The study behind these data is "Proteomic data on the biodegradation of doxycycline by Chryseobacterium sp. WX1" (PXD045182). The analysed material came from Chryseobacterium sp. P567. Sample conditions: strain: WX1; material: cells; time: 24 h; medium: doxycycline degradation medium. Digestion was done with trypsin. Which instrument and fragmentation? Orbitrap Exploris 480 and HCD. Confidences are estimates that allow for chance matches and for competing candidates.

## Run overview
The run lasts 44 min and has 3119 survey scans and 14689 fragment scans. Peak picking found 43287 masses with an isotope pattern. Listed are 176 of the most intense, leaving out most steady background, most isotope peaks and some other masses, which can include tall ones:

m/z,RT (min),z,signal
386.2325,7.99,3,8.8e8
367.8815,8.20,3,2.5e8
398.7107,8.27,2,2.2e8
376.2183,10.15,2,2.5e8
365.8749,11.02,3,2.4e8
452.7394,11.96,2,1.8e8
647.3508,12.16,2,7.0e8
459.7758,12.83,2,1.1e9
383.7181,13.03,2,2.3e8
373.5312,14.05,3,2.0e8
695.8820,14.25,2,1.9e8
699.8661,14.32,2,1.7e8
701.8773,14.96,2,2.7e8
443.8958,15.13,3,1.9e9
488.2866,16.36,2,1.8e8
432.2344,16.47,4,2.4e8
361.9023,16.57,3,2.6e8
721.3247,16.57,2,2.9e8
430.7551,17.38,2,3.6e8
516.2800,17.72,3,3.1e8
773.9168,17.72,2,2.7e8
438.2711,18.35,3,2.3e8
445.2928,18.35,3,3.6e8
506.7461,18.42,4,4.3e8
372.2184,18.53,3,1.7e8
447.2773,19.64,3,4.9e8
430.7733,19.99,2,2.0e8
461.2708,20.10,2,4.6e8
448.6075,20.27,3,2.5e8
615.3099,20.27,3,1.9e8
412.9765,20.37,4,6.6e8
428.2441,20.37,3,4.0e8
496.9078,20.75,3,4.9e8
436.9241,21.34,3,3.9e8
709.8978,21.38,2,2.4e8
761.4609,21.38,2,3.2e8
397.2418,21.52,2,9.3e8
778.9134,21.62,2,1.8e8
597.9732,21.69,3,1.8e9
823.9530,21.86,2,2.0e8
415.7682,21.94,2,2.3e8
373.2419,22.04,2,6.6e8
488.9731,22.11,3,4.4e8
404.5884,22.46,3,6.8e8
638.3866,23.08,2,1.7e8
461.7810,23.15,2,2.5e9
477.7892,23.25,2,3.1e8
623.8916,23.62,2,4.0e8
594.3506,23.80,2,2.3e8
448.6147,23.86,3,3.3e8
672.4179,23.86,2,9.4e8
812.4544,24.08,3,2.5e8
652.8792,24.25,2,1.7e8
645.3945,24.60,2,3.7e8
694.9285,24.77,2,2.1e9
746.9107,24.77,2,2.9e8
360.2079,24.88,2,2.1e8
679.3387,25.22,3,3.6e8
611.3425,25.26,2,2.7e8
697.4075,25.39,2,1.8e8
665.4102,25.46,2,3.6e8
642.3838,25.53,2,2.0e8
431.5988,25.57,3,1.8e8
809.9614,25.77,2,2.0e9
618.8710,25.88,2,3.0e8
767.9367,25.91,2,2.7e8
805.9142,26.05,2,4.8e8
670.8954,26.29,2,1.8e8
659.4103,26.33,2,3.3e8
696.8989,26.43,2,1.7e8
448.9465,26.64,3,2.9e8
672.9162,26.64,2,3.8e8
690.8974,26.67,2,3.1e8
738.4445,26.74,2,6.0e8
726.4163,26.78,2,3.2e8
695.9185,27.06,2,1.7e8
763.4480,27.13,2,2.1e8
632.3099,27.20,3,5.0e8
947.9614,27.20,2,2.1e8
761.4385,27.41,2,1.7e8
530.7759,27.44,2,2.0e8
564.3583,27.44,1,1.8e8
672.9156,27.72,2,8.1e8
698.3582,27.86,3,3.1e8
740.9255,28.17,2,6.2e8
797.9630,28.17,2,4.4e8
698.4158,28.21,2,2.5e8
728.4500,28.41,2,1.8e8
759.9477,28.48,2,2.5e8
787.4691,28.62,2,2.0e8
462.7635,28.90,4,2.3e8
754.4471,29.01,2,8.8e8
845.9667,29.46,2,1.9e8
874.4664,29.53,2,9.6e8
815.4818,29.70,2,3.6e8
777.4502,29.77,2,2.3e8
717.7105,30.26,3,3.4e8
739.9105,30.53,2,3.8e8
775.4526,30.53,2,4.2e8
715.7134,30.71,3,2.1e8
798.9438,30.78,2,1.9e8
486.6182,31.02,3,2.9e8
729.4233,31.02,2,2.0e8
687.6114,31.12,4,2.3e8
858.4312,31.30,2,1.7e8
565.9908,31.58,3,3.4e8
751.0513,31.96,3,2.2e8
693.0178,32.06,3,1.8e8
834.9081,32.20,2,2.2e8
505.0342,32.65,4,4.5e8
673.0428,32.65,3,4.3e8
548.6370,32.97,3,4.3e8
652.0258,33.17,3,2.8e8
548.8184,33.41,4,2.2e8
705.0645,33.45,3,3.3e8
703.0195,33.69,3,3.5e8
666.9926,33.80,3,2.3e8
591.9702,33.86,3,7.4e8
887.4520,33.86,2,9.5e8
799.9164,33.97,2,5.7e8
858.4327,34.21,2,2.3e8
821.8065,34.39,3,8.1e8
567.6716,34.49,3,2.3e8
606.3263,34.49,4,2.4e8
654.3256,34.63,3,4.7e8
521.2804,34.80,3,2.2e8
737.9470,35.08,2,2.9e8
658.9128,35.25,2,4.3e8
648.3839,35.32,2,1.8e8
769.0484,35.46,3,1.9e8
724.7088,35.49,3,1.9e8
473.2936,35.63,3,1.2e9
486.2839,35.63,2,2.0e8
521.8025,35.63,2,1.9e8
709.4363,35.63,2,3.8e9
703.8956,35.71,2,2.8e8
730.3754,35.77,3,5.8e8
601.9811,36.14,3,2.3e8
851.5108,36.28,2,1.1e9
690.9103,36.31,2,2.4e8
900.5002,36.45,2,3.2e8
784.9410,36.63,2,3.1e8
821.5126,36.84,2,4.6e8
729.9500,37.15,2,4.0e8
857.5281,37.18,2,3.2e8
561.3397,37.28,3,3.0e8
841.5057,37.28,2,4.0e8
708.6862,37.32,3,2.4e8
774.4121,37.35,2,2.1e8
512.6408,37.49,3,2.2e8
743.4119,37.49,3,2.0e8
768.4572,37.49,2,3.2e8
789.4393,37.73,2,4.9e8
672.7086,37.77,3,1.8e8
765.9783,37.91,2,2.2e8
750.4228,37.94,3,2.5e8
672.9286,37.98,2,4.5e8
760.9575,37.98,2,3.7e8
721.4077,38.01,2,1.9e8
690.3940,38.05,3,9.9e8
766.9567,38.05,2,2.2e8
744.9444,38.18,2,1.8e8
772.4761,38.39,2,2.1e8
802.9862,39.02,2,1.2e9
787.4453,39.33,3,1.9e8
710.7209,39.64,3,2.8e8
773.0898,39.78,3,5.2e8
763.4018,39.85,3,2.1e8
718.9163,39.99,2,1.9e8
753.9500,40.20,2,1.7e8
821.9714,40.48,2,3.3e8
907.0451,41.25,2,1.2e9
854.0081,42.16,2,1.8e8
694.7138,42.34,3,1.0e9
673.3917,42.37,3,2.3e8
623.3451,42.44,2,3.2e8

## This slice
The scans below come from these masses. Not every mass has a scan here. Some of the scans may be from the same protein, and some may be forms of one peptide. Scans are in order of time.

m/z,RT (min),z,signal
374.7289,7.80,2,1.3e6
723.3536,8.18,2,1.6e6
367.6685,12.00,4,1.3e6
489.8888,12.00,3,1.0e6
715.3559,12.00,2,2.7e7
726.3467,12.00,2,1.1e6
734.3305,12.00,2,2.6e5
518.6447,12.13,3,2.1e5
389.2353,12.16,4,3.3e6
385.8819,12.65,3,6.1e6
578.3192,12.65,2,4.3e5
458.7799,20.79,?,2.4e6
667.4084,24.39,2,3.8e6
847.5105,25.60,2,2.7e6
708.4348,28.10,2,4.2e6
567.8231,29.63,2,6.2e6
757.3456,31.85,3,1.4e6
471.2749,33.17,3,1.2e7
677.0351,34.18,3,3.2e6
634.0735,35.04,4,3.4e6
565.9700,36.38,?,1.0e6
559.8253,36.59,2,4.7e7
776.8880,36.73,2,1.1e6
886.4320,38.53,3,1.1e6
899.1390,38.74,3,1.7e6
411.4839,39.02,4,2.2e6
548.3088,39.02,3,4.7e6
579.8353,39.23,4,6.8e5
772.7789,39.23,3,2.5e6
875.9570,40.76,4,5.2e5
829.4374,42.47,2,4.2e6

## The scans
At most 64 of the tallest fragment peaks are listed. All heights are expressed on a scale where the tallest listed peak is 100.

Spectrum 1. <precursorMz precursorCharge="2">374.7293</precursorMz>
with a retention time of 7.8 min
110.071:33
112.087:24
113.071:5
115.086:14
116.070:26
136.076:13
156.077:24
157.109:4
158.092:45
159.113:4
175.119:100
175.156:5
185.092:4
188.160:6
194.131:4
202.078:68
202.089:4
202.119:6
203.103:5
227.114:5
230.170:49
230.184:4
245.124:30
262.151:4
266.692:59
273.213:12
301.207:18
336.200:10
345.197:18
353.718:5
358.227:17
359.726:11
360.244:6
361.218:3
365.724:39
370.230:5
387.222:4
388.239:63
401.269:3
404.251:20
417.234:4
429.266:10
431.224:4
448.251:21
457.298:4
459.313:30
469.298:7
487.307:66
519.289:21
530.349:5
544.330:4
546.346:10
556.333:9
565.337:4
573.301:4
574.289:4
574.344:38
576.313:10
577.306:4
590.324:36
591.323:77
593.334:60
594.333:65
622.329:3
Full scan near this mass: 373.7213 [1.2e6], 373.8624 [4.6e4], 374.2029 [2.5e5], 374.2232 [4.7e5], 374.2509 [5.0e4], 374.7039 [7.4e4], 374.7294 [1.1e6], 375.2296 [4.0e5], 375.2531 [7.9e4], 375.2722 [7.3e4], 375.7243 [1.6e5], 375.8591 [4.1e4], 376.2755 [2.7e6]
Top candidate: unknown

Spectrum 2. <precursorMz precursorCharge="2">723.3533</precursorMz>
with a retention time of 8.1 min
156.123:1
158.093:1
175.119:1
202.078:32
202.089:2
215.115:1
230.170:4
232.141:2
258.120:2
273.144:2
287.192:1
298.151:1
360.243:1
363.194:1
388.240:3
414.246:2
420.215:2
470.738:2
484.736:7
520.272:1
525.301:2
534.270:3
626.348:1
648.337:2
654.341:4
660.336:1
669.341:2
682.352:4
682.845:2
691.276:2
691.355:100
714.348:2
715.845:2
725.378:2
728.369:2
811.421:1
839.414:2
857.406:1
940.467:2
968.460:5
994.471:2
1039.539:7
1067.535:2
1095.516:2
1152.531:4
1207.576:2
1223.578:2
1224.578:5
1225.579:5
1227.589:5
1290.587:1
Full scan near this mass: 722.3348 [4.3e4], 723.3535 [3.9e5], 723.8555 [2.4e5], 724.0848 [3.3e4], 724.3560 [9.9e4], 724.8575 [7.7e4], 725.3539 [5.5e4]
Top candidate: [+229.1629]-GTHEANEVM[+15.9949]GR
P(correct): 99%
Could also be: none
Source protein: 2-amino-3-ketobutyrate coenzyme A ligase (kbl, A0A0N1KTB3, Chryseobacterium indologenes)
Annotated peaks: 158.093 y1-NH3, 175.119 y1, 215.115 y2-NH3, 230.170 cleaved tag, 232.141 y2, 287.192 b1, 360.243 a2, 363.194 b5++, 388.240 b2, 414.246 y4-CH4SO, 420.215 b6++, 484.736 b7++, 525.301 b3, 534.270 b8++, 626.348 a4, 654.341 b4, 691.355 prec-CH4SO++, 714.348 prec-H2O++, 725.378 b5, 728.369 y7-CH4SO, 811.421 a6, 839.414 b6, 940.467 a7, 968.460 b7, 994.471 y9-CH4SO, 1039.539 a8, 1067.535 b8, 1095.516 y10-CH4SO

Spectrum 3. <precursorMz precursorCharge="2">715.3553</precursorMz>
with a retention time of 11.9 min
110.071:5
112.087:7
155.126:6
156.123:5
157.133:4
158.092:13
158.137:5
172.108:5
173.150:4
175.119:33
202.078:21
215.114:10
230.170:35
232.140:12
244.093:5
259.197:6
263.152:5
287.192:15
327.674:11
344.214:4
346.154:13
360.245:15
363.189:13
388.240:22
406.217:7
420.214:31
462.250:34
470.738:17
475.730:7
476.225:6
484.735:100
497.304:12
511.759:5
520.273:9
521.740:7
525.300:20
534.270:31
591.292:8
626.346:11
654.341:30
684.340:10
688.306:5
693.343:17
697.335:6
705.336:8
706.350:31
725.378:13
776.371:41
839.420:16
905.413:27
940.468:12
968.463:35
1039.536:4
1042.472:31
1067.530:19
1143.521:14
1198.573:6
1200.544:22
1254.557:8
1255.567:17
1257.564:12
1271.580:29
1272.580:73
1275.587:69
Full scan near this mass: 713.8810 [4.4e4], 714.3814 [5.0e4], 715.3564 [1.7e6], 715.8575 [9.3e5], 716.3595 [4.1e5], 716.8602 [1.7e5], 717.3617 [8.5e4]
Relative to scan 2, the neutral mass is about 16.00 Da lighter. Shared peaks include scan 2's b6, b6++, b7, b7++, b8, b8++, y1 and y2.
Top candidate: [+229.1629]-GTHEANEVMGR
P(correct): 99%
Could also be: none
Source protein: 2-amino-3-ketobutyrate coenzyme A ligase (kbl, A0A0N1KTB3, Chryseobacterium indologenes)
Annotated peaks: 110.071 Imm-H, 112.087 Imm-R-NH3, 158.092 y1-NH3, 175.119 y1, 215.114 y2-NH3, 230.170 cleaved tag, 232.140 y2, 244.093 internal-NE, 259.197 a1, 287.192 b1, 346.154 y3-NH3, 360.245 a2, 363.189 b5++, 388.240 b2, 420.214 b6++, 462.250 y4, 475.730 b7-H2O++, 476.225 b7-NH3++, 484.735 b7++, 497.304 a3, 521.740 y9++, 525.300 b3, 534.270 b8++, 591.292 y5, 626.346 a4, 654.341 b4, 688.306 y6-NH3, 705.336 y6, 706.350 prec-H2O++, 725.378 b5, 776.371 y7, 839.420 b6, 905.413 y8, 940.468 a7, 968.463 b7, 1039.536 a8, 1042.472 y9, 1067.530 b8, 1143.521 y10, 1198.573 b9

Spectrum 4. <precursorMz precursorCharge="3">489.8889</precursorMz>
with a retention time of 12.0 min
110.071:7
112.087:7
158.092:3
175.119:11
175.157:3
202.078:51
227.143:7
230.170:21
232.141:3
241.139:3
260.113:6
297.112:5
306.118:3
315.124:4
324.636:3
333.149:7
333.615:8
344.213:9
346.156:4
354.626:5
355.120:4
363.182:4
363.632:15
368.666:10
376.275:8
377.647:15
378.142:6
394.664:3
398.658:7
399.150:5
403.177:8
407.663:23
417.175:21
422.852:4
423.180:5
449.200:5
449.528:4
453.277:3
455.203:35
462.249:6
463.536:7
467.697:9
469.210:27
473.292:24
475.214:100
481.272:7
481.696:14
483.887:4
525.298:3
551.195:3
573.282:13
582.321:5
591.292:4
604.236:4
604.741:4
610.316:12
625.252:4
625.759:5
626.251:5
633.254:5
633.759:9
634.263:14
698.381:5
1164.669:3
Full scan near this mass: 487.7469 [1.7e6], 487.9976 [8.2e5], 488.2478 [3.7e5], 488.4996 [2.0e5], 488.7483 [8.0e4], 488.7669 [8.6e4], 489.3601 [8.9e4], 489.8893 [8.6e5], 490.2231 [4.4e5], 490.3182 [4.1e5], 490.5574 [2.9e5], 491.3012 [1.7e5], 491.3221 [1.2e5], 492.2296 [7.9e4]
Relative to scan 3, the neutral mass is about 37.95 Da heavier. Recurring here: scan 3's b3, y1, y2 and y4.
Top candidate: [+229.1629]-GTHEANEVMGR and a calcium ion in place of two protons (+37.947 Da), position not fixed by the fragments
P(correct): 90%
Could also be: none
Source protein: 2-amino-3-ketobutyrate coenzyme A ligase (kbl, A0A0N1KTB3, Chryseobacterium indologenes)
Annotated peaks: 110.071 Imm-H, 112.087 Imm-R-NH3, 158.092 y1-NH3, 175.119 y1, 230.170 cleaved tag, 232.141 y2, 306.118 y5-H2O++, 315.124 y5++, 346.156 y3-NH3, 363.182 y3, 363.632 y6-NH3++, 398.658 y7-H2O++, 399.150 y7-NH3++, 407.663 y7++, 462.249 y4, 483.887 prec-H2O+++, 525.298 b3

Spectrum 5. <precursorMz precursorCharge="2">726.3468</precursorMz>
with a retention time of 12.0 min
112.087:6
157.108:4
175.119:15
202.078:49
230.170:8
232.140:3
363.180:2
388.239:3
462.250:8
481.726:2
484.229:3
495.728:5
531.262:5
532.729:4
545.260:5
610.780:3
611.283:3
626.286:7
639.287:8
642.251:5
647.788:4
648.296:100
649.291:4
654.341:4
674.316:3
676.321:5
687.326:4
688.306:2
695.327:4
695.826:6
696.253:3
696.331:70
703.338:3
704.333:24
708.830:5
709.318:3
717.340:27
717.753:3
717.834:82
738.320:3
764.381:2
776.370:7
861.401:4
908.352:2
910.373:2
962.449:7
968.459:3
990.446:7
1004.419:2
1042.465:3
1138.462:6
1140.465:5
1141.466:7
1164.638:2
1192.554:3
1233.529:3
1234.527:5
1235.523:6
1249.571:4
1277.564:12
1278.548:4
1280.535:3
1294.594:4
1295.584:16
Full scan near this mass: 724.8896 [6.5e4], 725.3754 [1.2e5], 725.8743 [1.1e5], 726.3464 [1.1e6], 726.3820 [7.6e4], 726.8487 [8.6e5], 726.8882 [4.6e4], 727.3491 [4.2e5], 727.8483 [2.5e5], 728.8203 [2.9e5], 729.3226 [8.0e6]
Compared with scan 3, this peptide measures about 21.98 Da heavier. The peaks in common include scan 3's b2, y1, y2, y4 and y7. Shifted by that mass, divided by the ion's charge: scan 3's b4 to 676.321, b6 to 861.401, b7 to 990.446, b7++ to 495.728, b8++ to 545.260.
Top candidate: [+229.1629]-GTHEANEVMGR with a sodium ion in place of a proton (+21.982 Da) (unlocalised)
P(correct): 90%
Could also be: none
Source protein: 2-amino-3-ketobutyrate coenzyme A ligase (kbl, A0A0N1KTB3, Chryseobacterium indologenes)
Annotated peaks: 112.087 Imm-R-NH3, 157.108 y1-H2O, 175.119 y1, 230.170 cleaved tag, 232.140 y2, 363.180 y3, 388.239 b2, 462.250 y4, 495.728 b7++, 532.729 y9++, 545.260 b8++, 610.780 b9++, 611.283 b9++ iso1, 639.287 b10++, 676.321 b4, 687.326 y6-H2O, 688.306 y6-NH3, 717.340 prec-H2O++, 717.834 prec-NH3++, 776.370 y7, 861.401 b6, 910.373 y8-NH3, 962.449 a7, 990.446 b7, 1249.571 a10, 1277.564 b10

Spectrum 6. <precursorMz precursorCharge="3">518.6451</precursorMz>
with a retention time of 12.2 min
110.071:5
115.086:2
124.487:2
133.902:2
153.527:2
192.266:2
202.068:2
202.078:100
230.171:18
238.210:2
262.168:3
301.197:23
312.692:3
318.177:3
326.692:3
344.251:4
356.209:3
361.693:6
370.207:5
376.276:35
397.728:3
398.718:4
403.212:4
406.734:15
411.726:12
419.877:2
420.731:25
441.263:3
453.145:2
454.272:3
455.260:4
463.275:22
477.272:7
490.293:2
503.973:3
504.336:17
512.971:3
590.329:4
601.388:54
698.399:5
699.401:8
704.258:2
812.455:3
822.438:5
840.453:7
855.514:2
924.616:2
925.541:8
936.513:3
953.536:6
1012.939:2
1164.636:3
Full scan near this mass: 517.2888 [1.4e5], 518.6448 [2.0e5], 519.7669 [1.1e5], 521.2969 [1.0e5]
Top candidate: [+229.1629]-RHESTIPQK[+229.1629]
P(correct): 98%
Could also be: none
Source protein: DUF1015 domain-containing protein (EU348_21265, A0A411DT80, Chryseobacterium indologenes)
Annotated peaks: 110.071 Imm-H, 230.171 cleaved tag, 262.168 b2++, 301.197 y3++, 318.177 b3-NH3++, 326.692 b3++, 361.693 b4-NH3++, 370.207 b4++, 376.276 y1, 411.726 b5-H2O++, 420.731 b5++, 477.272 b6++, 504.336 y2, 512.971 prec-NH3+++, 601.388 y3, 812.455 a5, 822.438 b5-H2O, 840.453 b5, 925.541 a6, 936.513 b6-NH3, 953.536 b6

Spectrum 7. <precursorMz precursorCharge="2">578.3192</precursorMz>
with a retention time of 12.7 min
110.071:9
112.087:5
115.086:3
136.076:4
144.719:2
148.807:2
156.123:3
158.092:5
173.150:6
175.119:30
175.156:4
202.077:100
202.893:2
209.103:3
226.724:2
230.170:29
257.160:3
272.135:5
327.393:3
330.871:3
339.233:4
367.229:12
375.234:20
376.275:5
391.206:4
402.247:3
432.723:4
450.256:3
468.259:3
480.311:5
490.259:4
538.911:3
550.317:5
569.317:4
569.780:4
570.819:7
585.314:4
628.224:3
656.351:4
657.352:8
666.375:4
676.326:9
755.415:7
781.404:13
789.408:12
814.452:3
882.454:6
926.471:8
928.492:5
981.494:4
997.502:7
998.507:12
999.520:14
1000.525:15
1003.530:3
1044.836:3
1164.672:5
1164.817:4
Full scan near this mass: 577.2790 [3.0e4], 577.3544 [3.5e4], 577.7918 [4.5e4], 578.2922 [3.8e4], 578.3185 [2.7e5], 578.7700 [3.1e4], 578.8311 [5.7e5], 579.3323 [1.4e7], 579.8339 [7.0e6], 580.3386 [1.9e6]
Top candidate: [+229.1629]-HIGEDTVR
P(correct): 99%
Could also be: none
Source protein: ATP synthase subunit beta (atpD, A0A411DN17, Chryseobacterium indologenes)
Annotated peaks: 110.071 Imm-H, 112.087 Imm-R-NH3, 158.092 y1-NH3, 175.119 y1, 230.170 cleaved tag, 257.160 y2-NH3, 339.233 a1, 367.229 b1, 375.234 y3, 391.206 b5++, 432.723 b6-H2O++, 480.311 b2, 490.259 y4, 569.317 prec-H2O++, 666.375 b4, 676.326 y6, 781.404 b5, 789.408 y7, 882.454 b6

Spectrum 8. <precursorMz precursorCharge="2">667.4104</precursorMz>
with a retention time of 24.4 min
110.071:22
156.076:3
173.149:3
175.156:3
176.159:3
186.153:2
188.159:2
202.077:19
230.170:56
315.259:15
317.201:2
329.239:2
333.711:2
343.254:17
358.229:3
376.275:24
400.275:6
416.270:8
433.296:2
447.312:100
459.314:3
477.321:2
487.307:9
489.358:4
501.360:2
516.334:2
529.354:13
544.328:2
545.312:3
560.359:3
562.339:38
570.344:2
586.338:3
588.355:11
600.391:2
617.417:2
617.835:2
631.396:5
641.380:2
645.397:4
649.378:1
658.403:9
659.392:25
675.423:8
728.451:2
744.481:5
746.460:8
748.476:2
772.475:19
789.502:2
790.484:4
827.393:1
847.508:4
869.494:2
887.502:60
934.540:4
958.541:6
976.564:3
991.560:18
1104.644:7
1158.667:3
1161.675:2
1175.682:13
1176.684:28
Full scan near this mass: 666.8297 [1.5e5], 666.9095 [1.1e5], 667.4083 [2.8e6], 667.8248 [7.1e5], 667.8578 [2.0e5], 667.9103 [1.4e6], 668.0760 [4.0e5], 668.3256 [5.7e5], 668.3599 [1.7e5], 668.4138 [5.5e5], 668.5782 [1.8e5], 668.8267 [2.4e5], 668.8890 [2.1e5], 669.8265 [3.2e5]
Top candidate: [+229.1629]-IGSTALN[+0.9840]AK[+229.1629]
P(correct): 99%
Could also be: none
Source protein: a variant or close relative of DUF1015 domain-containing protein (EU348_21265, A0A411DT80, Chryseobacterium indologenes)
Annotated peaks: 230.170 cleaved tag, 315.259 a1, 343.254 b1, 376.275 y1, 400.275 b2, 447.312 y2, 459.314 a3, 487.307 b3, 544.328 y3-H2O, 545.312 y3-NH3, 560.359 a4, 562.339 y3, 570.344 b4-H2O, 588.355 b4, 631.396 a5, 641.380 b5-H2O, 658.403 prec-H2O++, 659.392 b5, 675.423 y4, 744.481 a6, 746.460 y5, 772.475 b6, 847.508 y6, 869.494 b7-H2O, 887.502 b7, 934.540 y7, 958.541 b8, 991.560 y8

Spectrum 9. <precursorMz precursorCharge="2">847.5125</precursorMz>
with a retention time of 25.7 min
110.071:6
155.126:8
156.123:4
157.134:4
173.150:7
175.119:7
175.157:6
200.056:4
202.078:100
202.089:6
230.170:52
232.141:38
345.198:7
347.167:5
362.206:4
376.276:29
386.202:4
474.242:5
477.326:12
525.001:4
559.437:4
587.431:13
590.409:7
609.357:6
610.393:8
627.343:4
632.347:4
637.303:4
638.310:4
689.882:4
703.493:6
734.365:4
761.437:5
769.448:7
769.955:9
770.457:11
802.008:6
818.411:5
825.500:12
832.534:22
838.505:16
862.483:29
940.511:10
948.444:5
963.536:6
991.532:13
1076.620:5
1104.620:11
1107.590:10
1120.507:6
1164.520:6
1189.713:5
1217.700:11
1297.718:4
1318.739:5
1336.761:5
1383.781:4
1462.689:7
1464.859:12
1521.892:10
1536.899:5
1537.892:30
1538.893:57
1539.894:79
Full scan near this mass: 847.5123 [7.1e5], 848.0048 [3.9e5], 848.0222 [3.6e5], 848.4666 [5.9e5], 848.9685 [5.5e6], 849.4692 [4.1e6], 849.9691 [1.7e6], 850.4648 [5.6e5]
Top candidate: [+229.1629]-K[+229.1629]C[+57.0215]DELLTK[+229.1629]
P(correct): 98%
Could also be: none
Source protein: Ferritin-like domain-containing protein (EU348_22210, A0A411DTP0, Chryseobacterium indologenes)
Annotated peaks: 230.170 cleaved tag, 376.276 y1, 477.326 y2, 559.437 a1, 587.431 b1, 590.409 y3, 609.357 b6++, 703.493 y4, 832.534 y5, 838.505 prec-H2O++, 862.483 b3, 963.536 a4, 991.532 b4, 1076.620 a5, 1104.620 b5, 1107.590 y7, 1217.700 b6, 1318.739 b7

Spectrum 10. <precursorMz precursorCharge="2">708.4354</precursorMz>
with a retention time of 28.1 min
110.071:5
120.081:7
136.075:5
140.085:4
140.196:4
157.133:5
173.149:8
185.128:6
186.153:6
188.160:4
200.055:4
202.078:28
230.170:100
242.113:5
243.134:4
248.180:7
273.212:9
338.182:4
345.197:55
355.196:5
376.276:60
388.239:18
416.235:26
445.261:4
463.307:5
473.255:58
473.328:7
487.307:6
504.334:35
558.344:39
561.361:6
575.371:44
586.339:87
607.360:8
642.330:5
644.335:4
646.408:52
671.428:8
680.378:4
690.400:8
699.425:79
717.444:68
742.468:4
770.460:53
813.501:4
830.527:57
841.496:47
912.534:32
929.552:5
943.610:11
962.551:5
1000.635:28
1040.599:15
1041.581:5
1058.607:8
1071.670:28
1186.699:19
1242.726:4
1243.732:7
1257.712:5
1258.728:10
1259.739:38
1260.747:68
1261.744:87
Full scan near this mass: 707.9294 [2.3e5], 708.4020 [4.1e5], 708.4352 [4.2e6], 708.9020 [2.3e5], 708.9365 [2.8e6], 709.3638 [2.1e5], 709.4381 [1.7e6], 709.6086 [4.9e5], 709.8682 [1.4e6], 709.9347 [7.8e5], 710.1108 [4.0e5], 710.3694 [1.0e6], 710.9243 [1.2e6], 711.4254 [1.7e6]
Top candidate: [+229.1629]-DAGIIAAAQK[+229.1629]
P(correct): 99%
Could also be: none
Source protein: Ferritin-like domain-containing protein (EU348_22210, A0A411DTP0, Chryseobacterium indologenes)
Annotated peaks: 157.133 internal-IA-CO, 185.128 internal-IA, 230.170 cleaved tag, 345.197 b1, 376.276 y1, 388.239 a2, 416.235 b2, 445.261 a3, 473.255 b3, 487.307 y2-NH3, 504.334 y2, 558.344 y3-NH3, 575.371 y3, 586.339 b4, 646.408 y4, 671.428 a5, 699.425 b5, 717.444 y5, 742.468 a6, 770.460 b6, 813.501 y6-NH3, 830.527 y6, 841.496 b7, 912.534 b8, 943.610 y7, 1000.635 y8, 1040.599 b9, 1071.670 y9

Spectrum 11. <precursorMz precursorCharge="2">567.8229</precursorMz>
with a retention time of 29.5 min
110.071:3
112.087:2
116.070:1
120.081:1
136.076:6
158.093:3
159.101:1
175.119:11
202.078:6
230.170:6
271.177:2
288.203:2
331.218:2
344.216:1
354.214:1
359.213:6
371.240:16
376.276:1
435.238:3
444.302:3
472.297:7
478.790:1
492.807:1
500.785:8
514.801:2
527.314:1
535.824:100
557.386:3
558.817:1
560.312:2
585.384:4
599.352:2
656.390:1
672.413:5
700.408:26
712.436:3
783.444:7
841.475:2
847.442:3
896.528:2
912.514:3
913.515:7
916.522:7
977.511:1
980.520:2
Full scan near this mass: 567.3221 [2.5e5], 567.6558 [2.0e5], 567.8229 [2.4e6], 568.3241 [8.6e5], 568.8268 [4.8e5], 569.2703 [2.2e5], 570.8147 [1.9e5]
Top candidate: [+229.1629]-EIIDM[+15.9949]LR
P(correct): 99%
Could also be: none
Source protein: 2-amino-3-ketobutyrate coenzyme A ligase (kbl, A0A0N1KTB3, Chryseobacterium indologenes)
Annotated peaks: 112.087 Imm-R-NH3, 158.093 y1-NH3, 175.119 y1, 230.170 cleaved tag, 271.177 y2-NH3, 288.203 y2, 331.218 a1, 359.213 b1, 371.240 y3-CH4SO, 435.238 y3, 444.302 a2, 472.297 b2, 535.824 prec-CH4SO++, 557.386 a3, 558.817 prec-H2O++, 585.384 b3, 599.352 y5-CH4SO, 672.413 a4, 700.408 b4, 712.436 y6-CH4SO, 783.444 b5-CH4SO, 847.442 b5, 896.528 b6-CH4SO

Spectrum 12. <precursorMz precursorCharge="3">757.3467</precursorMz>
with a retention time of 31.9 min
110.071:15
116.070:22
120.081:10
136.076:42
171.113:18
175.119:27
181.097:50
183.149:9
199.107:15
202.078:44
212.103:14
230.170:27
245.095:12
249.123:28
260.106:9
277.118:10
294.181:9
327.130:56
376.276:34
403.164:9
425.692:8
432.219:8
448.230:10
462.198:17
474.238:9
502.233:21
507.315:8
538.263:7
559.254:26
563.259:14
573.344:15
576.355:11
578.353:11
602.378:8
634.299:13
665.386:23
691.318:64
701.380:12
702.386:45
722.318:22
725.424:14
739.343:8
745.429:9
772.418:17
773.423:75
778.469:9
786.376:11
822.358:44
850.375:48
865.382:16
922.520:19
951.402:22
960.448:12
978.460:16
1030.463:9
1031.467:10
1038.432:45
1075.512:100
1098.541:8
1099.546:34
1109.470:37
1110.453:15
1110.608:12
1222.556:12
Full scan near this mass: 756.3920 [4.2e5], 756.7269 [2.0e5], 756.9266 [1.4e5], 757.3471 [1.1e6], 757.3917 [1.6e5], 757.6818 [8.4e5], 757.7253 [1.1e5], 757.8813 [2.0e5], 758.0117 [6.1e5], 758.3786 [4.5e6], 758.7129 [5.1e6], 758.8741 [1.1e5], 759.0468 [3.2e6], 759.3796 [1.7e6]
Top candidate: M[+15.9949]PSAVGYQPTLASEMGAMQER
P(correct): 98%
Could also be: none
Source protein: ATP synthase subunit beta (atpD, A0A411DN17, Chryseobacterium indologenes)
Annotated peaks: 136.076 Imm-Y, 175.119 y1, 181.097 b2-CH4SO, 245.095 b2, 260.106 internal-MGA, 403.164 b4, 432.219 y3, 474.238 a5, 502.233 b5, 559.254 b6, 563.259 y4, 634.299 y5, 691.318 y6, 722.318 b7, 786.376 b8-CH4SO, 822.358 y7, 850.375 b8, 951.402 y8, 1030.463 b10-H2O, 1031.467 b10-H2O iso1, 1038.432 y9, 1109.470 y10, 1222.556 y11

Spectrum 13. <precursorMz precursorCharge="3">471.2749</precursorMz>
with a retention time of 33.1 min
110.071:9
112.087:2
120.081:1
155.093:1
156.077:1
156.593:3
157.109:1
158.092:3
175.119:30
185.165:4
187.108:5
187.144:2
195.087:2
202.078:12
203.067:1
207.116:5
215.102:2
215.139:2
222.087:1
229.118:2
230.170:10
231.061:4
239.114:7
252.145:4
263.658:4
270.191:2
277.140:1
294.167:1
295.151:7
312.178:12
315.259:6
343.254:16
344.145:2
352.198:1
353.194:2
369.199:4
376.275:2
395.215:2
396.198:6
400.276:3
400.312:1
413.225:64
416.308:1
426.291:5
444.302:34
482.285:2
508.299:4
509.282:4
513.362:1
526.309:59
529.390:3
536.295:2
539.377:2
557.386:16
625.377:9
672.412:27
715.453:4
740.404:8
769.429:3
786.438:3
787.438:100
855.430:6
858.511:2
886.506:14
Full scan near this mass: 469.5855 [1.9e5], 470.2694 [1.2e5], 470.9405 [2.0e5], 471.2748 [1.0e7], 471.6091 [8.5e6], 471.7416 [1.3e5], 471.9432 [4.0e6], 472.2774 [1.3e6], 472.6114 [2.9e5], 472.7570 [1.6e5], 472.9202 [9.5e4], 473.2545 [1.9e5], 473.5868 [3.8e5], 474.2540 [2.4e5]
Top candidate: [+229.1629]-ITLDDVITHR
P(correct): 99%
Could also be: none
Source protein: Glutathione-dependent formaldehyde dehydrogenase (EU348_10755, A0A411DMQ7, Chryseobacterium indologenes)
Annotated peaks: 110.071 Imm-H, 112.087 Imm-R-NH3, 156.593 y2++, 157.109 y1-H2O, 158.092 y1-NH3, 175.119 y1, 187.108 internal-DV-CO, 187.144 internal-TL-CO, 203.067 internal-DD-CO, 207.116 y3++, 215.102 internal-DV, 215.139 internal-TL, 229.118 internal-LD, 230.170 cleaved tag, 231.061 internal-DD, 239.114 internal-TH, 263.658 y4++, 294.167 y2-H2O, 295.151 y2-NH3, 312.178 y2, 315.259 a1, 343.254 b1, 344.145 internal-LDD, 352.198 internal-ITH, 395.215 y3-H2O, 396.198 y3-NH3, 413.225 y3, 416.308 a2, 426.291 b2-H2O, 444.302 b2, 508.299 y4-H2O, 509.282 y4-NH3, 526.309 y4, 529.390 a3, 539.377 b3-H2O, 557.386 b3, 625.377 y5, 672.412 b4, 740.404 y6, 769.429 b5-H2O, 787.438 b5, 855.430 y7, 858.511 a6, 886.506 b6

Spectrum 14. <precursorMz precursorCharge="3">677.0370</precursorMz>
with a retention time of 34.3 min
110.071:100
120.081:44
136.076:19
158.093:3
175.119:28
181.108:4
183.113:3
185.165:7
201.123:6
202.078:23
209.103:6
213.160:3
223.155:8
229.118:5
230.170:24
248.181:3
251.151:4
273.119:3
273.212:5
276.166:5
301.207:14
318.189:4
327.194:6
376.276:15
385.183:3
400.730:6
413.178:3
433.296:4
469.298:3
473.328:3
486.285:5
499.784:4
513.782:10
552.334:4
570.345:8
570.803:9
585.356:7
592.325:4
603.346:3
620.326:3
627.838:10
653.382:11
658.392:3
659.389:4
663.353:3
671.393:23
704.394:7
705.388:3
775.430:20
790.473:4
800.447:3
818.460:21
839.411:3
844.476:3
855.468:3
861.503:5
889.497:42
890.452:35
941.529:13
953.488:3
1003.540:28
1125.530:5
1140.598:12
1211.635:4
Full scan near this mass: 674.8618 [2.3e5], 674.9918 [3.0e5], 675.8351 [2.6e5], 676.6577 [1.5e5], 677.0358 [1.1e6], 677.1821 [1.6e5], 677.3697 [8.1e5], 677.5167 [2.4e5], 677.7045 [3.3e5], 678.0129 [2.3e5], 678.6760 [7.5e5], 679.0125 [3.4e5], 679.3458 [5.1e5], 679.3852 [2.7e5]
Top candidate: [+229.1629]-APATTFAHLDATTVLDR
P(correct): 99%
Could also be: none
Source protein: ATP synthase subunit beta (atpD, A0A411DN17, Chryseobacterium indologenes)
Annotated peaks: 110.071 Imm-H, 120.081 Imm-F, 158.093 y1-NH3, 175.119 y1, 181.108 internal-AH-CO, 183.113 internal-TV-H2O, 185.165 internal-VL-CO, 201.123 internal-TV, 209.103 internal-AH, 213.160 internal-VL, 223.155 internal-HL-CO, 229.118 internal-LD, 230.170 cleaved tag, 251.151 internal-HL, 273.119 y2-NH3, 273.212 a1, 301.207 b1, 469.298 b3, 513.782 b8++, 552.334 b4-H2O, 570.345 b4, 570.803 y10++, 603.346 y5, 627.838 b10++, 653.382 b5-H2O, 663.353 b11++, 671.393 b5, 704.394 y6, 775.430 y7, 800.447 b6-H2O, 818.460 b6, 861.503 a7, 889.497 b7, 890.452 y8, 1003.540 y9, 1140.598 y10, 1211.635 y11

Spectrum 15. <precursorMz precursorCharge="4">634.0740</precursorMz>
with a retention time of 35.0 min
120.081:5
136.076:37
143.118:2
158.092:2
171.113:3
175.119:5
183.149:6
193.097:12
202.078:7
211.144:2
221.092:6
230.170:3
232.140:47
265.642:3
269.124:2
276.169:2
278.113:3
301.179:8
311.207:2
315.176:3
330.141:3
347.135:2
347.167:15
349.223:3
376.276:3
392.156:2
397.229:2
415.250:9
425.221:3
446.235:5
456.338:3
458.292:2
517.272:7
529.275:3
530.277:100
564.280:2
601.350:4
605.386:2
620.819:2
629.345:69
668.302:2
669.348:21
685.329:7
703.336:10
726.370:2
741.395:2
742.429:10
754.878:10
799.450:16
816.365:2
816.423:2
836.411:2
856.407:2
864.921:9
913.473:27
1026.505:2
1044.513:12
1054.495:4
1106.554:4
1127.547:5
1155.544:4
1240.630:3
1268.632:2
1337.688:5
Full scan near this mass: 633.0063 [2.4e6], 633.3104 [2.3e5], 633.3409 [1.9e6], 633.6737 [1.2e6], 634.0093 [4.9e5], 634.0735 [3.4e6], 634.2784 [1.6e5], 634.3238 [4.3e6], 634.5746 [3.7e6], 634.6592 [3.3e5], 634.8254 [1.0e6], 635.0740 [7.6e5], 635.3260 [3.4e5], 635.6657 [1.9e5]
Top candidate: [+229.1629]-GQDVIGYGNPIM[+15.9949]MPIGEAVNGR
P(correct): 65%
Could also be: [+229.1629]-GQDVIGYGNPIMM[+15.9949]PIGEAVNGR (confidence 20%)
The doubt is over which residue is modified.
Source protein: ATP synthase subunit beta (atpD, A0A411DN17, Chryseobacterium indologenes)
Annotated peaks under the best match: 136.076 Imm-Y, 143.118 internal-IG-CO, 158.092 y1-NH3, 171.113 internal-IG, 175.119 y1, 183.149 internal-PI-CO, 193.097 internal-GY-CO, 211.144 internal-PI, 221.092 internal-GY, 230.170 cleaved tag, 232.140 y2, 269.124 internal-GNP, 278.113 internal-GYG, 392.156 internal-GYGN, 415.250 b2, 530.277 b3, 601.350 a4, 629.345 b4, 685.329 y7-NH3, 742.429 b5, 799.450 b6, 1026.505 y10-NH3

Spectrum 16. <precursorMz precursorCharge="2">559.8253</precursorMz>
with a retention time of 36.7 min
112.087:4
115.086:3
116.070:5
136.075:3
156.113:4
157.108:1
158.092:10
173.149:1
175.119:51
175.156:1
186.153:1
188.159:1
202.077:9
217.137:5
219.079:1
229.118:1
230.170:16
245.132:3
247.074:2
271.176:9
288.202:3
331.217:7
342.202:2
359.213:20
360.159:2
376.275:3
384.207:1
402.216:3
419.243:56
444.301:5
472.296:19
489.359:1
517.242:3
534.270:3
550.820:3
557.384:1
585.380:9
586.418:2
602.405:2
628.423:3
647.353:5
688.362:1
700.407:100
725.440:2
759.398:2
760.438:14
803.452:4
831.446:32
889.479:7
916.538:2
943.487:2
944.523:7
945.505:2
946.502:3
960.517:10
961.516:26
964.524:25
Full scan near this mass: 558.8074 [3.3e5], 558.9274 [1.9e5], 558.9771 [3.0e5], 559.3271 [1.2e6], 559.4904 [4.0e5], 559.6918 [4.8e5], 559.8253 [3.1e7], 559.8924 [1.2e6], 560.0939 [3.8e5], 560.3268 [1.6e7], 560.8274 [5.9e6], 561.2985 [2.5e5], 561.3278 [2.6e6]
Compared with scan 11, this peptide measures about 16.00 Da lighter. The peaks in common include scan 11's b1, b2, b3, b4, y1 and y2. Moved by the same mass: scan 11's b5 to 831.446, y3 to 419.243.
Top candidate: [+229.1629]-EIIDMLR
P(correct): 99%
Could also be: none
Source protein: 2-amino-3-ketobutyrate coenzyme A ligase (kbl, A0A0N1KTB3, Chryseobacterium indologenes)
Annotated peaks: 112.087 Imm-R-NH3, 157.108 y1-H2O, 158.092 y1-NH3, 175.119 y1, 217.137 internal-ML-CO, 219.079 internal-DM-CO, 229.118 internal-ID, 230.170 cleaved tag, 245.132 internal-ML, 247.074 internal-DM, 271.176 y2-NH3, 288.202 y2, 331.217 a1, 342.202 internal-IID, 359.213 b1, 360.159 internal-IDM, 402.216 y3-NH3, 419.243 y3, 444.301 a2, 472.296 b2, 517.242 y4-NH3, 534.270 y4, 550.820 prec-H2O++, 557.384 a3, 585.380 b3, 647.353 y5, 700.407 b4, 760.438 y6, 803.452 a5, 831.446 b5, 916.538 a6, 944.523 b6

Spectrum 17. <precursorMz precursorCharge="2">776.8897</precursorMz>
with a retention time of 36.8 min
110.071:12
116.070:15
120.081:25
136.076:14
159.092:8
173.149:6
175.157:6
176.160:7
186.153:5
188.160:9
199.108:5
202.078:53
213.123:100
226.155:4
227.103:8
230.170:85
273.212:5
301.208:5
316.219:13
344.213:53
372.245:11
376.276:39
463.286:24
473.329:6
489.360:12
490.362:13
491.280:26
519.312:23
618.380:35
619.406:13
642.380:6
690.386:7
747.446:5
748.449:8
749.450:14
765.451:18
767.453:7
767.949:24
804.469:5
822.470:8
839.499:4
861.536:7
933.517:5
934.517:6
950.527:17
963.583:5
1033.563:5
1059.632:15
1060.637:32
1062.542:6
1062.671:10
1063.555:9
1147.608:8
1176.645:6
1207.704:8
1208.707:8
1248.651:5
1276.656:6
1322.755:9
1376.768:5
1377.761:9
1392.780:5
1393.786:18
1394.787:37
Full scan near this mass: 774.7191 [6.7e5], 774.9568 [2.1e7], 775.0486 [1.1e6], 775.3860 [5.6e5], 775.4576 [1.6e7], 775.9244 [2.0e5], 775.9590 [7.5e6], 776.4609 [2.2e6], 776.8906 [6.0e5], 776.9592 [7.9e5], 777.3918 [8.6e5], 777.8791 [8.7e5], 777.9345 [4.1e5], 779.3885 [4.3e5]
Top candidate: [+229.1629]-AAFVFGQM[+15.9949]NEPP
P(correct): 99%
Could also be: none
Source protein: ATP synthase subunit beta (atpD, A0A411DN17, Chryseobacterium indologenes)
Annotated peaks: 116.070 y1, 120.081 Imm-F, 213.123 y2, 230.170 cleaved tag, 273.212 a1, 301.208 b1, 372.245 b2, 519.312 b3, 618.380 b4, 747.446 b5-H2O, 765.451 b5, 822.470 b6, 950.527 b7, 1033.563 b8-CH4SO, 1147.608 b9-CH4SO, 1276.656 b10-CH4SO

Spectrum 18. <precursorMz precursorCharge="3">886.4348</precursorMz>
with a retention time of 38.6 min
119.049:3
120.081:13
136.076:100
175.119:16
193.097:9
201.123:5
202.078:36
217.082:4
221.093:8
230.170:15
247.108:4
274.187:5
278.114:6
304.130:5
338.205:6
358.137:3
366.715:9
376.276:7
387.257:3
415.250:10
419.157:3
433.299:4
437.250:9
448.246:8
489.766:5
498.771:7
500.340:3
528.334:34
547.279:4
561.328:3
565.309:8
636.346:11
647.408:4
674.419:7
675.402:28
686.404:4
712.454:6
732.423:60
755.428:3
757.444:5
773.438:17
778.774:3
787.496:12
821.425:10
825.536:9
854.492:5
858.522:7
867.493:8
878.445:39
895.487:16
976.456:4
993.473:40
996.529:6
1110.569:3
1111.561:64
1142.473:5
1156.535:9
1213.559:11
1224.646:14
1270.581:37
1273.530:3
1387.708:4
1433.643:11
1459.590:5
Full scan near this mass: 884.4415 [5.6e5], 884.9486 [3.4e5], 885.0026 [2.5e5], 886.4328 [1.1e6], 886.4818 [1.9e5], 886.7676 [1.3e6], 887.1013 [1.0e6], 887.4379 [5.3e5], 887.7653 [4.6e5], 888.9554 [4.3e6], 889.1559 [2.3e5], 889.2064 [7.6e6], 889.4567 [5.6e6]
Top candidate: [+229.1629]-GGALFGYTDLYGGYDGGQAQYVR
P(correct): 99%
Could also be: none
Source protein: Glutathione-dependent formaldehyde dehydrogenase (EU348_10755, A0A411DMQ7, Chryseobacterium indologenes)
Annotated peaks: 120.081 Imm-F, 136.076 Imm-Y, 175.119 y1, 193.097 internal-GY-CO, 217.082 internal-TD, 221.093 internal-GY, 230.170 cleaved tag, 274.187 y2, 278.114 internal-YGG, 358.137 internal-DGGQ, 387.257 a3, 415.250 b3, 437.250 y3, 500.340 a4, 528.334 b4, 565.309 y4, 636.346 y5, 647.408 a5, 675.402 b5, 732.423 b6, 821.425 y7, 867.493 a7, 878.445 y8, 895.487 b7, 976.456 y9-NH3, 993.473 y9, 996.529 b8, 1111.561 b9, 1156.535 y10, 1213.559 y11, 1224.646 b10, 1270.581 y12, 1387.708 b11, 1433.643 y13

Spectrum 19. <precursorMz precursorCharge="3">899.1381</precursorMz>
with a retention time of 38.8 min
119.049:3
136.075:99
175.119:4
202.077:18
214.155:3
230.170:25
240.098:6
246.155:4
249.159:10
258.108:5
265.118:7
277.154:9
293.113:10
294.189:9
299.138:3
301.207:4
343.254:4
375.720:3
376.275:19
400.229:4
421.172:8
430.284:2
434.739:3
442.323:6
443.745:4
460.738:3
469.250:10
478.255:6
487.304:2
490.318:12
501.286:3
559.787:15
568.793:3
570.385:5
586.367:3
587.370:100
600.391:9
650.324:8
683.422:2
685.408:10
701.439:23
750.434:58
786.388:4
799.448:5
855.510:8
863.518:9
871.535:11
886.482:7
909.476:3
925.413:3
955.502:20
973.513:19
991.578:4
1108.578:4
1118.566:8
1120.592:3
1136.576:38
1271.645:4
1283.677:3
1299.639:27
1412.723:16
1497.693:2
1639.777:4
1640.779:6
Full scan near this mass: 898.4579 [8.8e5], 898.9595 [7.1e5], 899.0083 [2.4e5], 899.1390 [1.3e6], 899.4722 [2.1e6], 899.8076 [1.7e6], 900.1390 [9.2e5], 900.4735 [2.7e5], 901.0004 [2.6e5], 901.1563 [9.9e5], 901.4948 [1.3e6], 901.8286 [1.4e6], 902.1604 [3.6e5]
Top candidate: [+229.1629]-LVQDNSSYYLYEQIYPNK[+229.1629]
P(correct): 99%
Could also be: none
Source protein: DUF1015 domain-containing protein (EU348_21265, A0A411DT80, Chryseobacterium indologenes)
Annotated peaks: 136.075 Imm-Y, 230.170 cleaved tag, 240.098 internal-EQ-H2O, 249.159 internal-YL-CO, 258.108 internal-EQ, 265.118 internal-YE-CO, 277.154 internal-YL, 293.113 internal-YE, 294.189 y3++, 343.254 b1, 375.720 y4++, 376.275 y1, 421.172 internal-YEQ, 442.323 b2, 490.318 y2, 570.385 b3, 587.370 y3, 685.408 b4, 750.434 y4, 799.448 b5, 863.518 y5, 886.482 b6, 955.502 b7-H2O, 973.513 b7, 991.578 y6, 1108.578 a8, 1118.566 b8-H2O, 1136.576 b8, 1271.645 a9, 1283.677 y8, 1299.639 b9, 1412.723 b10

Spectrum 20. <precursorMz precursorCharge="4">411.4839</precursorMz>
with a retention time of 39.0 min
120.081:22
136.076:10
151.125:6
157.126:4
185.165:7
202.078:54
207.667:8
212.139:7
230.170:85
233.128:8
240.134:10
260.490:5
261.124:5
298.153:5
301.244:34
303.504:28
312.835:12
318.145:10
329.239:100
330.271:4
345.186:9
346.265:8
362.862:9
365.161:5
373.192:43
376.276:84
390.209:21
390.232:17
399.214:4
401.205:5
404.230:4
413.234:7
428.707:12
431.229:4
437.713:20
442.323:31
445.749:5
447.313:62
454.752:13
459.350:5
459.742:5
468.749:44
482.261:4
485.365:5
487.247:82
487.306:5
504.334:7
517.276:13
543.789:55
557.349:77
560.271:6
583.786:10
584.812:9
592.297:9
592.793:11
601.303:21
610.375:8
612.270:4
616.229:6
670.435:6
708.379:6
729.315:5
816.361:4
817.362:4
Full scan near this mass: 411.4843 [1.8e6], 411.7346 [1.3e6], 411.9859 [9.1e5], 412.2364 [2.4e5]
Top candidate: [+229.1629]-VIDLVEPYAK[+229.1629] and a calcium ion in place of two protons (+37.947 Da), position not fixed by the fragments
P(correct): 90%
Could also be: none
Source protein: ATP synthase subunit beta (atpD, A0A411DN17, Chryseobacterium indologenes)
Annotated peaks: 136.076 Imm-Y, 230.170 cleaved tag, 233.128 internal-PY-CO, 261.124 internal-PY, 301.244 a1, 329.239 b1, 376.276 y1, 428.707 y5-H2O++, 437.713 y5++, 442.323 b2, 447.313 y2, 487.247 y6++, 543.789 y7++, 557.349 b3, 592.297 y8-H2O++, 592.793 y8-NH3++, 601.303 y8++, 610.375 y3, 670.435 b4

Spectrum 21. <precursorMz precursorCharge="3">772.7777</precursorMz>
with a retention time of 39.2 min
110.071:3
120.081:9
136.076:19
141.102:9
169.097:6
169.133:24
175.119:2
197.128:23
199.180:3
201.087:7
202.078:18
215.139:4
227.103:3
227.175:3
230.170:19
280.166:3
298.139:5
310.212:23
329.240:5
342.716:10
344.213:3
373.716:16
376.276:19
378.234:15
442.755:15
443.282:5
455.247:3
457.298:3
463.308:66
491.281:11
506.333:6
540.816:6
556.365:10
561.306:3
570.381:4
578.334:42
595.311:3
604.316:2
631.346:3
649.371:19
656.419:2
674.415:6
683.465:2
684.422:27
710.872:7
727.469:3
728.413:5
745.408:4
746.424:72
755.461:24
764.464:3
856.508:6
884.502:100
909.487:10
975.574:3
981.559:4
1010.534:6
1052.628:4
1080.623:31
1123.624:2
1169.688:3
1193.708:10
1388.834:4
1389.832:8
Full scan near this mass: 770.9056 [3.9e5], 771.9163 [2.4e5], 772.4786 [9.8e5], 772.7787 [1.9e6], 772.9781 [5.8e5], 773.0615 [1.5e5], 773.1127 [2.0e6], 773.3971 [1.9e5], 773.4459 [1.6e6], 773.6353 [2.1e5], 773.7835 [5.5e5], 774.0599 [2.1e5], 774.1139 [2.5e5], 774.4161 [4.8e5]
Top candidate: [+229.1629]-VNLQAEPVLLTYPAN[+0.9840]SK[+229.1629]
P(correct): 99%
Could also be: none
Source protein: DUF1015 domain-containing protein (EU348_21265, A0A411DT80, Chryseobacterium indologenes)
Annotated peaks: 136.076 Imm-Y, 141.102 internal-PA-CO, 169.097 internal-PA, 169.133 internal-PV-CO, 197.128 internal-PV, 199.180 internal-LL-CO, 201.087 internal-AE, 215.139 internal-LT, 227.103 internal-EP, 227.175 internal-LL, 230.170 cleaved tag, 298.139 internal-AEP, 310.212 internal-PVL, 329.240 b1, 373.716 y5++, 376.276 y1, 443.282 b2, 455.247 y6++, 463.308 y2, 556.365 b3, 561.306 y3-NH3, 578.334 y3, 649.371 y4, 684.422 b4, 727.469 a5, 728.413 y5-H2O, 746.424 y5, 755.461 b5, 856.508 a6, 884.502 b6, 909.487 y6, 981.559 b7, 1010.534 y7, 1052.628 a8, 1080.623 b8, 1123.624 y8, 1193.708 b9, 1389.832 b11-H2O

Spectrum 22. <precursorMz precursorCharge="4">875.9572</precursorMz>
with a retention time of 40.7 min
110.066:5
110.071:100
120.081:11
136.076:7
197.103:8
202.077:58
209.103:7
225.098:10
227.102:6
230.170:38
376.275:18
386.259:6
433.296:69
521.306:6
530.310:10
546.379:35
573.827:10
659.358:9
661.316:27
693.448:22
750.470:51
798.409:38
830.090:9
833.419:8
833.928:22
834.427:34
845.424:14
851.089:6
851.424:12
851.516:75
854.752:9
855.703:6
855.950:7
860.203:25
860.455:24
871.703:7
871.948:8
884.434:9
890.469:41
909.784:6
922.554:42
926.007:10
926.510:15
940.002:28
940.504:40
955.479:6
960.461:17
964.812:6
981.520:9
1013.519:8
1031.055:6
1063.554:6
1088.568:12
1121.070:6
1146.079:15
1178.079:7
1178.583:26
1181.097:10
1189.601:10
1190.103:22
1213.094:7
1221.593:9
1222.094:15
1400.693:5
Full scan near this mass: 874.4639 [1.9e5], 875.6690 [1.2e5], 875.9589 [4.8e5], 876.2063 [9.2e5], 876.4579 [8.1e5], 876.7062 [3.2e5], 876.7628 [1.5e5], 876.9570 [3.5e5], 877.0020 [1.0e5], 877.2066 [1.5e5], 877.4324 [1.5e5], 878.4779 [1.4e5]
Top candidate: [+229.1629]-GVC[+57.0215]DLADK[+229.1629]YDALVM[+15.9949]VDDSHATGFIGK[+229.1629]
P(correct): 99%
Could also be: none
Source protein: 2-amino-3-ketobutyrate coenzyme A ligase (kbl, A0A0N1KTB3, Chryseobacterium indologenes)
Annotated peaks: 110.071 Imm-H, 120.081 Imm-F, 136.076 Imm-Y, 197.103 internal-SH-CO, 209.103 internal-HA, 225.098 internal-SH, 230.170 cleaved tag, 376.275 y1, 386.259 b2, 433.296 y2, 521.306 y8-H2O++, 530.310 y8++, 546.379 y3, 573.827 y9++, 659.358 b8++, 661.316 b4, 693.448 y4, 750.470 y5, 798.409 b10++, 833.928 b11++, 834.427 b11++ iso1, 851.516 y6, 871.703 prec-NH3++++, 871.948 prec-NH3++++ iso1, 890.469 b12++, 922.554 y7, 940.002 b13++, 940.504 b13++ iso1, 960.461 b7, 1013.519 b14++, 1178.079 b17++, 1213.094 b18-NH3++, 1221.593 b18++, 1222.094 b18++ iso1

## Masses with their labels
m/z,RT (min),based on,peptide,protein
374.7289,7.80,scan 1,unknown,-
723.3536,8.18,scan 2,[+229.1629]-GTHEANEVM[+15.9949]GR,kbl
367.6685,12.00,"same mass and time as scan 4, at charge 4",[+229.1629]-GTHEANEVMGR with a calcium ion in place of two protons (+37.947 Da) (unlocalised),kbl
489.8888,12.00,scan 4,[+229.1629]-GTHEANEVMGR + a calcium ion in place of two protons (+37.947 Da) (site open),kbl
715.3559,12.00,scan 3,[+229.1629]-GTHEANEVMGR,kbl
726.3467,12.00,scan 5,[+229.1629]-GTHEANEVMGR with a sodium ion in place of a proton (+21.982 Da); the site is not settled,kbl
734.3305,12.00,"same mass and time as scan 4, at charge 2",[+229.1629]-GTHEANEVMGR with a calcium ion in place of two protons (+37.947 Da); the site is not settled,kbl
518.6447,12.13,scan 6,[+229.1629]-RHESTIPQK[+229.1629],DUF1015 domain-containing protein (A0A411DT80)
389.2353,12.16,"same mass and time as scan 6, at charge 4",[+229.1629]-RHESTIPQK[+229.1629],DUF1015 domain-containing protein (A0A411DT80)
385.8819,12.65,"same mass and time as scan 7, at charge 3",[+229.1629]-HIGEDTVR,atpD
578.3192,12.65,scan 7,[+229.1629]-HIGEDTVR,atpD
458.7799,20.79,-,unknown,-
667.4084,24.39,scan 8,[+229.1629]-IGSTALN[+0.9840]AK[+229.1629],a variant or close relative of DUF1015 domain-containing protein (A0A411DT80)
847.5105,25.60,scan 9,[+229.1629]-K[+229.1629]C[+57.0215]DELLTK[+229.1629],Ferritin-like domain-containing protein (A0A411DTP0)
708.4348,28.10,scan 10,[+229.1629]-DAGIIAAAQK[+229.1629],Ferritin-like domain-containing protein (A0A411DTP0)
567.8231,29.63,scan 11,[+229.1629]-EIIDM[+15.9949]LR,kbl
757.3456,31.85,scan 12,M[+15.9949]PSAVGYQPTLASEMGAMQER,atpD
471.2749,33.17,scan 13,[+229.1629]-ITLDDVITHR,Glutathione-dependent formaldehyde dehydrogenase (A0A411DMQ7)
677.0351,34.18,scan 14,[+229.1629]-APATTFAHLDATTVLDR,atpD
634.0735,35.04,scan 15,[+229.1629]-GQDVIGYGNPIM[+15.9949]MPIGEAVNGR (site uncertain),atpD
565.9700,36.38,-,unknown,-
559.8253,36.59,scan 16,[+229.1629]-EIIDMLR,kbl
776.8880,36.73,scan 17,[+229.1629]-AAFVFGQM[+15.9949]NEPP,atpD
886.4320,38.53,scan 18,[+229.1629]-GGALFGYTDLYGGYDGGQAQYVR,Glutathione-dependent formaldehyde dehydrogenase (A0A411DMQ7)
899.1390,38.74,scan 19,[+229.1629]-LVQDNSSYYLYEQIYPNK[+229.1629],DUF1015 domain-containing protein (A0A411DT80)
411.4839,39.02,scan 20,[+229.1629]-VIDLVEPYAK[+229.1629] with a calcium ion in place of two protons (+37.947 Da) (unlocalised),atpD
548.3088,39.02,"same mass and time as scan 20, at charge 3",[+229.1629]-VIDLVEPYAK[+229.1629] + a calcium ion in place of two protons (+37.947 Da) (site open),atpD
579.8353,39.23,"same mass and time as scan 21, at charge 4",[+229.1629]-VNLQAEPVLLTYPAN[+0.9840]SK[+229.1629],DUF1015 domain-containing protein (A0A411DT80)
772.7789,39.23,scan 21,[+229.1629]-VNLQAEPVLLTYPAN[+0.9840]SK[+229.1629],DUF1015 domain-containing protein (A0A411DT80)
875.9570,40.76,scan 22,[+229.1629]-GVC[+57.0215]DLADK[+229.1629]YDALVM[+15.9949]VDDSHATGFIGK[+229.1629],kbl
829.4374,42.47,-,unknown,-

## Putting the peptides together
- Scans 2, 3, 4, 5, 11, 16 and 22: 3 peptides of 2-amino-3-ketobutyrate coenzyme A ligase (kbl, A0A0N1KTB3, Chryseobacterium indologenes). These scans cover residues 195-220, 224-234 and 259-265 of its 398 residues.
- Scans 6, 8, 19 and 21: 4 peptides of DUF1015 domain-containing protein (EU348_21265, A0A411DT80, Chryseobacterium indologenes) or of its close relatives.
- Scans 7, 12, 14, 15, 17 and 20: 6 peptides of ATP synthase subunit beta (atpD, A0A411DN17, Chryseobacterium indologenes). These scans cover residues 51-58, 71-92, 138-147, 235-246, 299-319 and 345-361 of its 502 residues.
- Scans 9 and 10: 2 peptides of Ferritin-like domain-containing protein (EU348_22210, A0A411DTP0, Chryseobacterium indologenes). These scans cover residues 126-135 and 172-179 of its 190 residues.
- Scans 13 and 18: 2 peptides of Glutathione-dependent formaldehyde dehydrogenase (EU348_10755, A0A411DMQ7, Chryseobacterium indologenes). These scans cover residues 122-144 and 350-359 of its 392 residues.